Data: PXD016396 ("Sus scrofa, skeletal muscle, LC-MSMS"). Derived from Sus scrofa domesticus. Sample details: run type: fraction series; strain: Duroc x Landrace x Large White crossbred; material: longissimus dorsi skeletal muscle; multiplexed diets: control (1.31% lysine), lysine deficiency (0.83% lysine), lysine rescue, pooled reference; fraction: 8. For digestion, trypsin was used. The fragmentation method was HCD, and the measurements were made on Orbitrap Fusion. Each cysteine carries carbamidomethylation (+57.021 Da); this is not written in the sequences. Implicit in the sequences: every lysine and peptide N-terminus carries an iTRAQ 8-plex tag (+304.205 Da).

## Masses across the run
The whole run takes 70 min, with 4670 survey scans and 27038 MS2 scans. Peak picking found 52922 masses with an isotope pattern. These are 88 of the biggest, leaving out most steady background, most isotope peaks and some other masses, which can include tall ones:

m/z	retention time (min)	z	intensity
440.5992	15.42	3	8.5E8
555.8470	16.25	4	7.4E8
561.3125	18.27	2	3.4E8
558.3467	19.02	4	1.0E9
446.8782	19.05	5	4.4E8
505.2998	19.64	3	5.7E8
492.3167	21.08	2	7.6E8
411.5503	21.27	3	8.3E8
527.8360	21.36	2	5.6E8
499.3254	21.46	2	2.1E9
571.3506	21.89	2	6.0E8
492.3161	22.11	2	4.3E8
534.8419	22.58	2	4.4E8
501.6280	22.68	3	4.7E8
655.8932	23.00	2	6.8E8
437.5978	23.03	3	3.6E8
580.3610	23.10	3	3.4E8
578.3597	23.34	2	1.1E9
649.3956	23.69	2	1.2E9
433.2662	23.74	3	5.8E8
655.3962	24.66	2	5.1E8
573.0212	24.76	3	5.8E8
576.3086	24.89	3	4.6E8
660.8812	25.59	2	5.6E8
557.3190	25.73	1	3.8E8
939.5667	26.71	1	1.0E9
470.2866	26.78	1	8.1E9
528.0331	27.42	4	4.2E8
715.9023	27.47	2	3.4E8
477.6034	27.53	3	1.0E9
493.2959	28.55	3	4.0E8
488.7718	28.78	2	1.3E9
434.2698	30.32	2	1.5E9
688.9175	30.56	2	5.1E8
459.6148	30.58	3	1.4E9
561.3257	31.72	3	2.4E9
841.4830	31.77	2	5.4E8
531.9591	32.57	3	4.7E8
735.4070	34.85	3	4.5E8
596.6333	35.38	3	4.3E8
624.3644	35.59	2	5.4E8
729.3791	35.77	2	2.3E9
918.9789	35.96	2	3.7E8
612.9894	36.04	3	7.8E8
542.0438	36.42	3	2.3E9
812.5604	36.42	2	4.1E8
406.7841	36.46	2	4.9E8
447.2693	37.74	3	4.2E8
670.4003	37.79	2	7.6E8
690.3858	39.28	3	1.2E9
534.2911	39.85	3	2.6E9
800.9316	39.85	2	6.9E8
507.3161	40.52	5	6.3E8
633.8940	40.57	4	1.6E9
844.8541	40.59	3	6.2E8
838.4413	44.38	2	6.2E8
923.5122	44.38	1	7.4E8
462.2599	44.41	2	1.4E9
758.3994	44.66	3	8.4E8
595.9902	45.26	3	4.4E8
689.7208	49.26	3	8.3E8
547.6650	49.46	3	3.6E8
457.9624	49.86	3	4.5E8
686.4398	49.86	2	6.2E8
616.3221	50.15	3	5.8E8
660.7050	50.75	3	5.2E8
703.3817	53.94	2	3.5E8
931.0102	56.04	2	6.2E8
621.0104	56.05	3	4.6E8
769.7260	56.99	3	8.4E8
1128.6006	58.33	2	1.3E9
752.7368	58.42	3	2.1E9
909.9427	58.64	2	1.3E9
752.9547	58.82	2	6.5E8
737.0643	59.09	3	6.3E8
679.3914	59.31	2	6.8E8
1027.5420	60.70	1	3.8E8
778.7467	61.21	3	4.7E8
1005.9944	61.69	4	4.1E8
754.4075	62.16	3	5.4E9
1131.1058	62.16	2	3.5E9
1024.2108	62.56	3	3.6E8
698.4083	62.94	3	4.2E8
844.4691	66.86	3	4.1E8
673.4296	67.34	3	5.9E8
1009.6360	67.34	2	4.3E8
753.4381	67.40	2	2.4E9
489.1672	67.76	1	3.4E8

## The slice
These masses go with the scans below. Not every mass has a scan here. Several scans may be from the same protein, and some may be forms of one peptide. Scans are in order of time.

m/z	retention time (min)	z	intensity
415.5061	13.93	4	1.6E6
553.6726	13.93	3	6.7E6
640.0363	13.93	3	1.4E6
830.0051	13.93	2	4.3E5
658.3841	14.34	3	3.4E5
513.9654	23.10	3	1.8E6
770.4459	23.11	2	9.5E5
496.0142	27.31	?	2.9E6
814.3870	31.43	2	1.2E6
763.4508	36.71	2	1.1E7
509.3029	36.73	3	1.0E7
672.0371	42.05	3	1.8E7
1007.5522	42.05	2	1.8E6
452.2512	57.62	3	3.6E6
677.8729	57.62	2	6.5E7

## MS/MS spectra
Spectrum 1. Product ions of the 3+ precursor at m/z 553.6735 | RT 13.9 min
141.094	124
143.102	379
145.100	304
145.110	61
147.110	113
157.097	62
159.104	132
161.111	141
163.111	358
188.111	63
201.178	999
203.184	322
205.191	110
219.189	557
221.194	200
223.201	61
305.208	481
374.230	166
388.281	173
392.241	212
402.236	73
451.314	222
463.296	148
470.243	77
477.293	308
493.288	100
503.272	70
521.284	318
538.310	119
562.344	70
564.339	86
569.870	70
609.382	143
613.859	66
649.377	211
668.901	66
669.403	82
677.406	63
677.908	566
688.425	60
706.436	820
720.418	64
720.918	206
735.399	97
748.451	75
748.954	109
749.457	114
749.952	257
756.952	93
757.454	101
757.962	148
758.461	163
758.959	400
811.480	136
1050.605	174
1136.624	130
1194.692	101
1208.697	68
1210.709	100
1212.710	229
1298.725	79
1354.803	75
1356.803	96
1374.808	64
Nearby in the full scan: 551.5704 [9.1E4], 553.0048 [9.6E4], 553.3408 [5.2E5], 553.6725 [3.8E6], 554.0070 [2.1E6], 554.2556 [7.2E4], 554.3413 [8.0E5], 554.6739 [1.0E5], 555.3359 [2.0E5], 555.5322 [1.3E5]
Likeliest peptide: SEKPGTK
Chance of being right: 0.99
Lower-ranked matches: n/a
From: Heat shock protein beta-1 (HSPB1, Q5S1U1)
What each peak is:
141.094	124	none
143.102	379	none
145.100	304	none
145.110	61	none
147.110	113	none
157.097	62	none
159.104	132	none
161.111	141	none
163.111	358	none
188.111	63	none
201.178	999	none
203.184	322	none
205.191	110	none
219.189	557	none
221.194	200	none
223.201	61	none
305.208	481	tag ion
374.230	166	none
388.281	173	none
392.241	212	b1
402.236	73	none
451.314	222	y1
463.296	148	none
470.243	77	none
477.293	308	b3 2+
493.288	100	a2
503.272	70	b2-H2O
521.284	318	b2
538.310	119	none
562.344	70	none
564.339	86	none
569.870	70	y5 2+
609.382	143	y3
613.859	66	none
649.377	211	none
668.901	66	none
669.403	82	none
677.406	63	none
677.908	566	none
688.425	60	y4-H2O
706.436	820	y4
720.418	64	none
720.918	206	none
735.399	97	none
748.451	75	none
748.954	109	none
749.457	114	none
749.952	257	none
756.952	93	none
757.454	101	none
757.962	148	none
758.461	163	none
758.959	400	none
811.480	136	none
1050.605	174	none
1136.624	130	none
1194.692	101	none
1208.697	68	b6
1210.709	100	none
1212.710	229	none
1298.725	79	none
1354.803	75	none
1356.803	96	none
1374.808	64	none

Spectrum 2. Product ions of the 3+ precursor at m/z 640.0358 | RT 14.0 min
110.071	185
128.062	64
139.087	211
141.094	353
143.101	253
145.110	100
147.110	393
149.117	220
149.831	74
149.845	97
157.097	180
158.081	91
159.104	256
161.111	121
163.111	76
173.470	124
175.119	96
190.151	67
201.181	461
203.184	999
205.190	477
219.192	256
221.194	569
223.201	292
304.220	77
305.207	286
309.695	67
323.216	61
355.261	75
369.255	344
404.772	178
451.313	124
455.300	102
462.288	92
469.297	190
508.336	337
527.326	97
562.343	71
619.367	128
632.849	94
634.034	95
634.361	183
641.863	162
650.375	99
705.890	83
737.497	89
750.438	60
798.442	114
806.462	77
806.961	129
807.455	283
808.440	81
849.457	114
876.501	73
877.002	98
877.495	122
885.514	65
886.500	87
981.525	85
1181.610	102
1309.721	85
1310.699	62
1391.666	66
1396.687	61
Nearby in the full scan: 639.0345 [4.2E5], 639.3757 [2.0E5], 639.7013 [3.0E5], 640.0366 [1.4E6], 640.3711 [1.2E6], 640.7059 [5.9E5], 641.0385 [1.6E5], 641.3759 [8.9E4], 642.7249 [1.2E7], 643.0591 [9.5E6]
Likeliest peptide: KAEGSSNQGK
Chance of being right: 0.99
Lower-ranked matches: n/a
From: Ribosome-binding protein 1 (RRBP1, A0A0B8RVJ1)
What each peak is:
110.071	185	none
128.062	64	none
139.087	211	none
141.094	353	none
143.101	253	none
145.110	100	none
147.110	393	none
149.117	220	none
149.831	74	none
149.845	97	none
157.097	180	none
158.081	91	none
159.104	256	none
161.111	121	none
163.111	76	none
173.470	124	none
175.119	96	none
190.151	67	none
201.181	461	none
203.184	999	none
205.190	477	none
219.192	256	none
221.194	569	none
223.201	292	none
304.220	77	none
305.207	286	none
309.695	67	none
323.216	61	none
355.261	75	none
369.255	344	b1 2+
404.772	178	b2 2+
451.313	124	y1
455.300	102	none
462.288	92	none
469.297	190	b3 2+
508.336	337	y2
527.326	97	none
562.343	71	none
619.367	128	y3-NH3
632.849	94	b7-H2O 2+
634.034	95	prec-H2O 3+
634.361	183	prec-NH3 3+
641.863	162	b7 2+
650.375	99	none
705.890	83	b8 2+
737.497	89	b1
750.438	60	y4
798.442	114	none
806.462	77	none
806.961	129	none
807.455	283	none
808.440	81	none
849.457	114	none
876.501	73	none
877.002	98	none
877.495	122	none
885.514	65	none
886.500	87	none
981.525	85	y7
1181.610	102	y9
1309.721	85	none
1310.699	62	none
1391.666	66	none
1396.687	61	none

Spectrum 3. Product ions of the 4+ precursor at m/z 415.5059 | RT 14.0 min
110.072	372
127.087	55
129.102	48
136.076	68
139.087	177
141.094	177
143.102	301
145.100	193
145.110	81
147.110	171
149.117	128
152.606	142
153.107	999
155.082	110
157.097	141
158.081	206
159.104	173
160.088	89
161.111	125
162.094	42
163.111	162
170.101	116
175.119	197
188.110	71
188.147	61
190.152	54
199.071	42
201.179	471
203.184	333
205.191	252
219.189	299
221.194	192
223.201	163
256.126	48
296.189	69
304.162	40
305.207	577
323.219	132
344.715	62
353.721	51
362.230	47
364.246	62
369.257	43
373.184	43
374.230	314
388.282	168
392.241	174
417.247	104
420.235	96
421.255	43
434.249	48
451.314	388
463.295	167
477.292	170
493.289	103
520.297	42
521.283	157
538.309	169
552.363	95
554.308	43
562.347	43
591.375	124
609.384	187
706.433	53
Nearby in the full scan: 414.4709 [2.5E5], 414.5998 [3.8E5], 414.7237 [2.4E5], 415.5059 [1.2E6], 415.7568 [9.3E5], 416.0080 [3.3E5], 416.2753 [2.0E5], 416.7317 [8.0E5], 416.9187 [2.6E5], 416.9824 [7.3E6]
The same neutral mass as scan 1, in a different charge state and at about the same time. The peaks in common include scan 1's b1, b2, b3 2+, y1, y3 and y4.
Likeliest peptide: SEKPGTK
Chance of being right: 0.99
Lower-ranked matches: n/a
From: Heat shock protein beta-1 (HSPB1, Q5S1U1)
What each peak is:
110.072	372	none
127.087	55	none
129.102	48	none
136.076	68	none
139.087	177	none
141.094	177	none
143.102	301	none
145.100	193	none
145.110	81	none
147.110	171	none
149.117	128	none
152.606	142	none
153.107	999	none
155.082	110	none
157.097	141	none
158.081	206	none
159.104	173	none
160.088	89	none
161.111	125	none
162.094	42	none
163.111	162	none
170.101	116	none
175.119	197	none
188.110	71	none
188.147	61	none
190.152	54	none
199.071	42	none
201.179	471	none
203.184	333	none
205.191	252	none
219.189	299	none
221.194	192	none
223.201	163	none
256.126	48	none
296.189	69	y3-H2O 2+
304.162	40	none
305.207	577	tag ion
323.219	132	none
344.715	62	y4-H2O 2+
353.721	51	y4 2+
362.230	47	none
364.246	62	a1
369.257	43	none
373.184	43	none
374.230	314	none
388.282	168	none
392.241	174	b1
417.247	104	none
420.235	96	none
421.255	43	none
434.249	48	none
451.314	388	y1
463.295	167	none
477.292	170	b3 2+
493.289	103	a2
520.297	42	none
521.283	157	b2
538.309	169	none
552.363	95	y2
554.308	43	none
562.347	43	none
591.375	124	y3-H2O
609.384	187	y3
706.433	53	y4

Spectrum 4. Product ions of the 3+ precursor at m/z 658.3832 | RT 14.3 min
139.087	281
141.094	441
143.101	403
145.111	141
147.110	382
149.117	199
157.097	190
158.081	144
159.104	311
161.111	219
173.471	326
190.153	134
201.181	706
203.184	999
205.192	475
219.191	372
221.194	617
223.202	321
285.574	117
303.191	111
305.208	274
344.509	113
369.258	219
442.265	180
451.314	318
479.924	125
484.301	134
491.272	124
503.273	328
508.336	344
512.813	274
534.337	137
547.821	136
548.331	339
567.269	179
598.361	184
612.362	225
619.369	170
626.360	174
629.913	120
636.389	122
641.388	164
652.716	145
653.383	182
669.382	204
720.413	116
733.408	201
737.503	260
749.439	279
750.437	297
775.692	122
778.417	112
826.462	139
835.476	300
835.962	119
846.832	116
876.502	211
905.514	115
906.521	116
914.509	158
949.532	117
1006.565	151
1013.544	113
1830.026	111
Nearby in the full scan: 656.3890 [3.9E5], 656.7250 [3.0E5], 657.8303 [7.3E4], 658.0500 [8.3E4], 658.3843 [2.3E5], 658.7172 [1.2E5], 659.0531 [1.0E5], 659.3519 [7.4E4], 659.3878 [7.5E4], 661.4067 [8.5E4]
Likeliest peptide: KTEGAQNQGK
Chance of being right: 0.99
Lower-ranked matches: n/a
From: Ribosome-binding protein 1 (RRBP1, A0A0B8RVJ1)
What each peak is:
139.087	281	none
141.094	441	none
143.101	403	none
145.111	141	none
147.110	382	none
149.117	199	none
157.097	190	none
158.081	144	none
159.104	311	none
161.111	219	none
173.471	326	none
190.153	134	none
201.181	706	none
203.184	999	none
205.192	475	none
219.191	372	none
221.194	617	none
223.202	321	none
285.574	117	none
303.191	111	none
305.208	274	none
344.509	113	none
369.258	219	b1 2+
442.265	180	none
451.314	318	y1
479.924	125	none
484.301	134	b3 2+
491.272	124	none
503.273	328	none
508.336	344	y2
512.813	274	b4 2+
534.337	137	none
547.821	136	none
548.331	339	b5 2+
567.269	179	none
598.361	184	none
612.362	225	b6 2+
619.369	170	y3-NH3
626.360	174	none
629.913	120	none
636.389	122	y3
641.388	164	none
652.716	145	prec-NH3 3+
653.383	182	none
669.382	204	b7 2+
720.413	116	none
733.408	201	b8 2+
737.503	260	b1
749.439	279	none
750.437	297	y4
775.692	122	none
778.417	112	none
826.462	139	none
835.476	300	none
835.962	119	none
846.832	116	none
876.502	211	none
905.514	115	none
906.521	116	none
914.509	158	none
949.532	117	y6
1006.565	151	y7
1013.544	113	none
1830.026	111	none

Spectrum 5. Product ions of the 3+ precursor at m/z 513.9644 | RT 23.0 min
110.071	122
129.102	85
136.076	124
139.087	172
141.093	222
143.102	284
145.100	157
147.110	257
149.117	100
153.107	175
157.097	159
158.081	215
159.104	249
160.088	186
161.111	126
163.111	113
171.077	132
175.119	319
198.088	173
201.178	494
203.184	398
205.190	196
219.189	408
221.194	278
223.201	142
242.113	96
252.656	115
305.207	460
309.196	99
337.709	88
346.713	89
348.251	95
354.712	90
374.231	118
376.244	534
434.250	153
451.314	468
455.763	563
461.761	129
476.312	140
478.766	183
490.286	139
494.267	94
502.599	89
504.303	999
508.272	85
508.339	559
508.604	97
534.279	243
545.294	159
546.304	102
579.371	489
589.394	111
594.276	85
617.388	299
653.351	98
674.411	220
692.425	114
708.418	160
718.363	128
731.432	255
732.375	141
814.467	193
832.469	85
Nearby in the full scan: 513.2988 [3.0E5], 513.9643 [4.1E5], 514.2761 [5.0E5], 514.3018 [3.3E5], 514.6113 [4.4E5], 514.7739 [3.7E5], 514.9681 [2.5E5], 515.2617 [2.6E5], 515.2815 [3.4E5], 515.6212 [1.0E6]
Likeliest peptide: AQLGGTEAGK
Chance of being right: 0.99
Lower-ranked matches: n/a
From: Heat shock protein beta-1 (HSPB1, Q5S1U1)
What each peak is:
110.071	122	none
129.102	85	none
136.076	124	none
139.087	172	none
141.093	222	none
143.102	284	none
145.100	157	none
147.110	257	none
149.117	100	none
153.107	175	none
157.097	159	none
158.081	215	none
159.104	249	none
160.088	186	none
161.111	126	none
163.111	113	none
171.077	132	none
175.119	319	none
198.088	173	none
201.178	494	none
203.184	398	none
205.190	196	none
219.189	408	none
221.194	278	none
223.201	142	none
242.113	96	none
252.656	115	none
305.207	460	none
309.196	99	none
337.709	88	none
346.713	89	none
348.251	95	a1
354.712	90	y4 2+
374.231	118	none
376.244	534	b1
434.250	153	none
451.314	468	y1
455.763	563	none
461.761	129	none
476.312	140	a2
478.766	183	none
490.286	139	none
494.267	94	none
502.599	89	none
504.303	999	b2
508.272	85	none
508.339	559	y2
508.604	97	none
534.279	243	none
545.294	159	none
546.304	102	none
579.371	489	y3
589.394	111	a3
594.276	85	none
617.388	299	b3
653.351	98	none
674.411	220	b4
692.425	114	none
708.418	160	y4
718.363	128	none
731.432	255	b5
732.375	141	none
814.467	193	b6-H2O
832.469	85	b6

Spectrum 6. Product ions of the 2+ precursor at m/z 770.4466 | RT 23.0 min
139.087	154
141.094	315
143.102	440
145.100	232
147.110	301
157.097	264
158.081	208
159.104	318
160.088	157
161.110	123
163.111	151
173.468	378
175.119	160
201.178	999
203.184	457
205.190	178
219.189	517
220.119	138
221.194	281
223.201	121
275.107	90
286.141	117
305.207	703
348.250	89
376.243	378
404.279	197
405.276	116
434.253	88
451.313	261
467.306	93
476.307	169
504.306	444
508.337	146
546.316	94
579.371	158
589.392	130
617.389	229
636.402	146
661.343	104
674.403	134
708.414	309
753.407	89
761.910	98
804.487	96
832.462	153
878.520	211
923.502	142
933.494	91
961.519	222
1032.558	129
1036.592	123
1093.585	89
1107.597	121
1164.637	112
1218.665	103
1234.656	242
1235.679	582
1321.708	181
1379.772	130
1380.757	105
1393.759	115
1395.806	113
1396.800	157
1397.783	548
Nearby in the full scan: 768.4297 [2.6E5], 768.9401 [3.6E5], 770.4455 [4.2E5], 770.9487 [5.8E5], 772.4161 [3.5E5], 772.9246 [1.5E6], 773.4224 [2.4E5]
Same neutral mass as scan 5, in a different charge state and at about the same time. Recurring here: that scan's b2, b3, b4, b6, y1, y2, y3 and y4.
Likeliest peptide: AQLGGTEAGK
Chance of being right: 0.99
Lower-ranked matches: n/a
From: Heat shock protein beta-1 (HSPB1, Q5S1U1)
What each peak is:
139.087	154	none
141.094	315	none
143.102	440	none
145.100	232	none
147.110	301	none
157.097	264	none
158.081	208	none
159.104	318	none
160.088	157	none
161.110	123	none
163.111	151	none
173.468	378	none
175.119	160	none
201.178	999	none
203.184	457	none
205.190	178	none
219.189	517	none
220.119	138	none
221.194	281	none
223.201	121	none
275.107	90	none
286.141	117	none
305.207	703	none
348.250	89	a1
376.243	378	b1
404.279	197	none
405.276	116	none
434.253	88	none
451.313	261	y1
467.306	93	none
476.307	169	a2
504.306	444	b2
508.337	146	y2
546.316	94	none
579.371	158	y3
589.392	130	a3
617.389	229	b3
636.402	146	none
661.343	104	none
674.403	134	b4
708.414	309	y4
753.407	89	none
761.910	98	none
804.487	96	a6
832.462	153	b6
878.520	211	none
923.502	142	y7
933.494	91	none
961.519	222	b7
1032.558	129	b8
1036.592	123	y8
1093.585	89	none
1107.597	121	none
1164.637	112	y9
1218.665	103	none
1234.656	242	none
1235.679	582	none
1321.708	181	none
1379.772	130	none
1380.757	105	none
1393.759	115	none
1395.806	113	none
1396.800	157	none
1397.783	548	none

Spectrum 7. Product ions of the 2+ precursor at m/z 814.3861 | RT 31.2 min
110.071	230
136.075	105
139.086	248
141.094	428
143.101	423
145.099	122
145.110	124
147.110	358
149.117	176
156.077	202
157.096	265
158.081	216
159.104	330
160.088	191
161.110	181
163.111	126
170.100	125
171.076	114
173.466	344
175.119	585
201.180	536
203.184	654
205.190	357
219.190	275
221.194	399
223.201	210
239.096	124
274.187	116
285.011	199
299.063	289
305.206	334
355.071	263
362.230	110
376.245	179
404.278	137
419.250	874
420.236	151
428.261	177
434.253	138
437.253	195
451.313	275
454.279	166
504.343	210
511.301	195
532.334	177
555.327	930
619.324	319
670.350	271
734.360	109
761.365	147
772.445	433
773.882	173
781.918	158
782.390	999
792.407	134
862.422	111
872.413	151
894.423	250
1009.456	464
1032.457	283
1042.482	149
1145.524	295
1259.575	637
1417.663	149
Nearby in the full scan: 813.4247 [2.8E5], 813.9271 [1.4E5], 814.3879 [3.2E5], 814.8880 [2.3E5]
Likeliest peptide: NLCSDDTPM(ox)VR
Chance of being right: 0.99
Lower-ranked matches: n/a
From: Serine/threonine-protein phosphatase 2A 65 kDa regulatory subunit A alpha isoform (PPP2R1A, P54612)
What each peak is:
110.071	230	none
136.075	105	none
139.086	248	none
141.094	428	none
143.101	423	none
145.099	122	none
145.110	124	none
147.110	358	none
149.117	176	none
156.077	202	none
157.096	265	none
158.081	216	none
159.104	330	none
160.088	191	none
161.110	181	none
163.111	126	none
170.100	125	none
171.076	114	none
173.466	344	none
175.119	585	y1
201.180	536	none
203.184	654	none
205.190	357	none
219.190	275	none
221.194	399	none
223.201	210	none
239.096	124	none
274.187	116	y2
285.011	199	none
299.063	289	none
305.206	334	none
355.071	263	none
362.230	110	none
376.245	179	none
404.278	137	none
419.250	874	b1
420.236	151	none
428.261	177	none
434.253	138	none
437.253	195	none
451.313	275	none
454.279	166	y4-CH4SO
504.343	210	a2
511.301	195	none
532.334	177	b2
555.327	930	y5-CH4SO
619.324	319	y5
670.350	271	y6-CH4SO
734.360	109	y6
761.365	147	none
772.445	433	none
773.882	173	none
781.918	158	none
782.390	999	prec-CH4SO 2+
792.407	134	none
862.422	111	none
872.413	151	y8-CH4SO
894.423	250	b5
1009.456	464	b6
1032.457	283	none
1042.482	149	none
1145.524	295	y10-CH4SO
1259.575	637	none
1417.663	149	none

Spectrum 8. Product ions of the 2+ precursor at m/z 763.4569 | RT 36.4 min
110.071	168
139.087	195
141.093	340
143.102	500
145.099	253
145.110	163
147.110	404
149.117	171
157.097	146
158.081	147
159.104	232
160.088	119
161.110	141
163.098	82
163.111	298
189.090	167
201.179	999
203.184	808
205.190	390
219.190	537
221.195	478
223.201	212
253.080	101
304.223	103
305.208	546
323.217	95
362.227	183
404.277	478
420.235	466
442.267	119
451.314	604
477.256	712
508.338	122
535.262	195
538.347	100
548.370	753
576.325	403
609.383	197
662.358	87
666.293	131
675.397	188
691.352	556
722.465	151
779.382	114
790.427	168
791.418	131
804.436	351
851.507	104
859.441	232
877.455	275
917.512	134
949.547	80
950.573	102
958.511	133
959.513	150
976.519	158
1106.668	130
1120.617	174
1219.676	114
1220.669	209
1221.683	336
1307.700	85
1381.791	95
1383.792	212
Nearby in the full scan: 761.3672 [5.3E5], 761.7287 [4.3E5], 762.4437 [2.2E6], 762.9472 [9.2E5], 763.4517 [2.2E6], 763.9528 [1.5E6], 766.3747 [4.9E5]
Likeliest peptide: DGVVEITGK
Chance of being right: 0.99
Lower-ranked matches: n/a
From: Heat shock protein beta-1 (HSPB1, Q5S1U1)
What each peak is:
110.071	168	none
139.087	195	none
141.093	340	none
143.102	500	none
145.099	253	none
145.110	163	none
147.110	404	none
149.117	171	none
157.097	146	none
158.081	147	none
159.104	232	none
160.088	119	none
161.110	141	none
163.098	82	none
163.111	298	none
189.090	167	none
201.179	999	none
203.184	808	none
205.190	390	none
219.190	537	none
221.195	478	none
223.201	212	none
253.080	101	none
304.223	103	none
305.208	546	tag ion
323.217	95	none
362.227	183	none
404.277	478	none
420.235	466	b1
442.267	119	none
451.314	604	y1
477.256	712	b2
508.338	122	y2
535.262	195	none
538.347	100	none
548.370	753	none
576.325	403	b3
609.383	197	y3
662.358	87	none
666.293	131	none
675.397	188	b4
691.352	556	none
722.465	151	y4
779.382	114	none
790.427	168	none
791.418	131	none
804.436	351	b5
851.507	104	y5
859.441	232	none
877.455	275	none
917.512	134	b6
949.547	80	none
950.573	102	y6
958.511	133	none
959.513	150	none
976.519	158	none
1106.668	130	y8
1120.617	174	none
1219.676	114	none
1220.669	209	none
1221.683	336	none
1307.700	85	none
1381.791	95	none
1383.792	212	none

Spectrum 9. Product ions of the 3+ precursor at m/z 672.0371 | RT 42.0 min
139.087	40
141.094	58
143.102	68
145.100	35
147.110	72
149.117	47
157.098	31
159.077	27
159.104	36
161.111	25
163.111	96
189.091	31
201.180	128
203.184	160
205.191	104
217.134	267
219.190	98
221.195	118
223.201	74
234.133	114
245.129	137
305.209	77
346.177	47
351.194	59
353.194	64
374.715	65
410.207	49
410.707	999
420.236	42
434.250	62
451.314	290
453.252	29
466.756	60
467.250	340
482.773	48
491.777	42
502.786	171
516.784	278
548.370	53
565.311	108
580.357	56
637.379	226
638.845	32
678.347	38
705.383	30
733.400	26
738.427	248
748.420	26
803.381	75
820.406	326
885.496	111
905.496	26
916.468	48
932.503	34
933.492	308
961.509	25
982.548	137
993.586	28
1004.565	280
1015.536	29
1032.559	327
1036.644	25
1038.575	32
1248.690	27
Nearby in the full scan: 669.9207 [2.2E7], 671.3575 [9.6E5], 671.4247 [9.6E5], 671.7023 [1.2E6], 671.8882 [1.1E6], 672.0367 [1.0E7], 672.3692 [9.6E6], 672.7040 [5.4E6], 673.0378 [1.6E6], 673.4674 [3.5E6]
Likeliest peptide: ERDDLVPFTGEK
Chance of being right: 0.99
Lower-ranked matches: n/a
From: Tropomodulin 4 (TMOD4, A0A286ZL64)
What each peak is:
139.087	40	none
141.094	58	none
143.102	68	none
145.100	35	none
147.110	72	none
149.117	47	none
157.098	31	none
159.077	27	int(TG)
159.104	36	none
161.111	25	none
163.111	96	none
189.091	31	none
201.180	128	none
203.184	160	none
205.191	104	none
217.134	267	int(PF-CO)
219.190	98	none
221.195	118	none
223.201	74	none
234.133	114	none
245.129	137	int(PF)
305.209	77	none
346.177	47	int(PFT)
351.194	59	none
353.194	64	b3 2+
374.715	65	none
410.207	49	none
410.707	999	b4 2+
420.236	42	none
434.250	62	b1
451.314	290	y1
453.252	29	none
466.756	60	none
467.250	340	b5 2+
482.773	48	y6-H2O 2+
491.777	42	y6 2+
502.786	171	none
516.784	278	b6 2+
548.370	53	none
565.311	108	b7 2+
580.357	56	y2
637.379	226	y3
638.845	32	b8 2+
678.347	38	none
705.383	30	b3
733.400	26	none
738.427	248	y4
748.420	26	none
803.381	75	b4-NH3
820.406	326	b4
885.496	111	y5
905.496	26	a5
916.468	48	b5-NH3
932.503	34	none
933.492	308	b5
961.509	25	none
982.548	137	y6
993.586	28	none
1004.565	280	a6
1015.536	29	b6-NH3
1032.559	327	b6
1036.644	25	none
1038.575	32	none
1248.690	27	none

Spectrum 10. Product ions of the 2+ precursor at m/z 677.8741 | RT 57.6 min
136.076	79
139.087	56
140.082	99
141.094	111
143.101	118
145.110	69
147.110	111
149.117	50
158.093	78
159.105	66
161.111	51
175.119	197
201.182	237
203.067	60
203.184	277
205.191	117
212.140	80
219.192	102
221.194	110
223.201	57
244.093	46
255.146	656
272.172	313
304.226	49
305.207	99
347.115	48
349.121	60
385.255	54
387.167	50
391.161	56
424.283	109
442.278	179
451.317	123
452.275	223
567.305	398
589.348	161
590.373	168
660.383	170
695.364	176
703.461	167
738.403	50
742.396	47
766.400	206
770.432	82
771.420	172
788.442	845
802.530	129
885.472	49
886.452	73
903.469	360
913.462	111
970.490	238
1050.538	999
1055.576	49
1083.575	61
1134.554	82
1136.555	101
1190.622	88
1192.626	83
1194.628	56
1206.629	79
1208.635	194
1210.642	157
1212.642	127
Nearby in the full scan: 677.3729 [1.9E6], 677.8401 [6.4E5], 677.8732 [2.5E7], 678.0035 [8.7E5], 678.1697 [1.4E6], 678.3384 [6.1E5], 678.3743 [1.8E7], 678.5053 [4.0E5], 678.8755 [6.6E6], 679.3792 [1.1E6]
Likeliest peptide: FDQAFGLPR
Chance of being right: 0.99
Lower-ranked matches: n/a
From: Heat shock protein beta-1 (HSPB1, Q5S1U1)
What each peak is:
136.076	79	none
139.087	56	none
140.082	99	none
141.094	111	none
143.101	118	none
145.110	69	none
147.110	111	none
149.117	50	none
158.093	78	y1-NH3
159.105	66	none
161.111	51	none
175.119	197	y1
201.182	237	none
203.067	60	none
203.184	277	none
205.191	117	none
212.140	80	none
219.192	102	none
221.194	110	none
223.201	57	none
244.093	46	int(DQ)
255.146	656	y2-NH3
272.172	313	y2
304.226	49	none
305.207	99	none
347.115	48	none
349.121	60	none
385.255	54	y3
387.167	50	none
391.161	56	none
424.283	109	a1
442.278	179	y4
451.317	123	none
452.275	223	b1
567.305	398	b2
589.348	161	y5
590.373	168	none
660.383	170	y6
695.364	176	b3
703.461	167	none
738.403	50	none
742.396	47	none
766.400	206	b4
770.432	82	none
771.420	172	y7-NH3
788.442	845	y7
802.530	129	none
885.472	49	y8-H2O
886.452	73	y8-NH3
903.469	360	y8
913.462	111	b5
970.490	238	b6
1050.538	999	none
1055.576	49	a7
1083.575	61	b7
1134.554	82	none
1136.555	101	none
1190.622	88	none
1192.626	83	none
1194.628	56	none
1206.629	79	none
1208.635	194	none
1210.642	157	none
1212.642	127	none

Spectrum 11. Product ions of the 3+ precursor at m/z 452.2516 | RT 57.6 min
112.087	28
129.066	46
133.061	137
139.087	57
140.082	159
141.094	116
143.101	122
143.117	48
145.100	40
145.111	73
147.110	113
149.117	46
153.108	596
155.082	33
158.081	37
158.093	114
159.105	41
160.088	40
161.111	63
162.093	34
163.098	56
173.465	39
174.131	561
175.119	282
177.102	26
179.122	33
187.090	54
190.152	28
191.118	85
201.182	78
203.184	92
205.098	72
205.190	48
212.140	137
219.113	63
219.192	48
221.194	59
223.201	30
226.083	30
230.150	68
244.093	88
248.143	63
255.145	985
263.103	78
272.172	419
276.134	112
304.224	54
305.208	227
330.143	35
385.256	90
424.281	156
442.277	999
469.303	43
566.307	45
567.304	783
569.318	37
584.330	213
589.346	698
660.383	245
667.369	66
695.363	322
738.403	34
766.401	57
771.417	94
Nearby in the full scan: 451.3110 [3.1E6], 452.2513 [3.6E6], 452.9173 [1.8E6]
Same neutral mass as scan 10, at another charge and at about the same time. Shared peaks include that scan's b3, b4, y1, y2, y3, y4, y5 and y6.
Likeliest peptide: FDQAFGLPR
Chance of being right: 0.99
Lower-ranked matches: n/a
From: Heat shock protein beta-1 (HSPB1, Q5S1U1)
What each peak is:
112.087	28	R-NH3 immonium
129.066	46	none
133.061	137	none
139.087	57	none
140.082	159	none
141.094	116	none
143.101	122	none
143.117	48	none
145.100	40	none
145.111	73	none
147.110	113	none
149.117	46	none
153.108	596	none
155.082	33	none
158.081	37	none
158.093	114	y1-NH3
159.105	41	none
160.088	40	none
161.111	63	none
162.093	34	none
163.098	56	none
173.465	39	none
174.131	561	none
175.119	282	y1
177.102	26	int(FG-CO)
179.122	33	none
187.090	54	none
190.152	28	none
191.118	85	int(AF-CO)
201.182	78	none
203.184	92	none
205.098	72	int(FG)
205.190	48	none
212.140	137	none
219.113	63	int(AF)
219.192	48	none
221.194	59	none
223.201	30	none
226.083	30	none
230.150	68	none
244.093	88	int(DQ)
248.143	63	none
255.145	985	y2-NH3
263.103	78	none
272.172	419	y2
276.134	112	int(AFG)
304.224	54	none
305.208	227	none
330.143	35	none
385.256	90	y3
424.281	156	none
442.277	999	y4
469.303	43	none
566.307	45	none
567.304	783	b2
569.318	37	none
584.330	213	none
589.346	698	y5
660.383	245	y6
667.369	66	a3
695.363	322	b3
738.403	34	none
766.401	57	b4
771.417	94	y7-NH3

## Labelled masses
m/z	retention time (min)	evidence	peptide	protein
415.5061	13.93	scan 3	SEKPGTK	HSPB1
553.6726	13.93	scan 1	SEKPGTK	HSPB1
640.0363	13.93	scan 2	KAEGSSNQGK	RRBP1
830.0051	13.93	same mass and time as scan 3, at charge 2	SEKPGTK	HSPB1
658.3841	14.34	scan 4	KTEGAQNQGK	RRBP1
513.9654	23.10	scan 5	AQLGGTEAGK	HSPB1
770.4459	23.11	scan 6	AQLGGTEAGK	HSPB1
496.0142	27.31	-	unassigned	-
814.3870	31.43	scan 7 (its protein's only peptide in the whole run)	NLCSDDTPM(ox)VR	PPP2R1A (rests on one peptide)
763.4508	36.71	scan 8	DGVVEITGK	HSPB1
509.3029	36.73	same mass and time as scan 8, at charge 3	DGVVEITGK	HSPB1
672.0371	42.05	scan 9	ERDDLVPFTGEK	TMOD4
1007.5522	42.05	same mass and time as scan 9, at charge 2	ERDDLVPFTGEK	TMOD4
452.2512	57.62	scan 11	FDQAFGLPR	HSPB1
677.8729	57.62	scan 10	FDQAFGLPR	HSPB1

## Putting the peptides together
- Scans 1, 3, 5, 6, 8, 10 and 11: 4 peptides of Heat shock protein beta-1 (HSPB1, Q5S1U1). These scans cover residues 30-38, 117-125 and 191-207 of its 207 residues.
- Scans 2 and 4: 2 peptides of Ribosome-binding protein 1 (RRBP1, A0A0B8RVJ1). These scans cover residues 431-440 and 531-540 of its 1497 residues.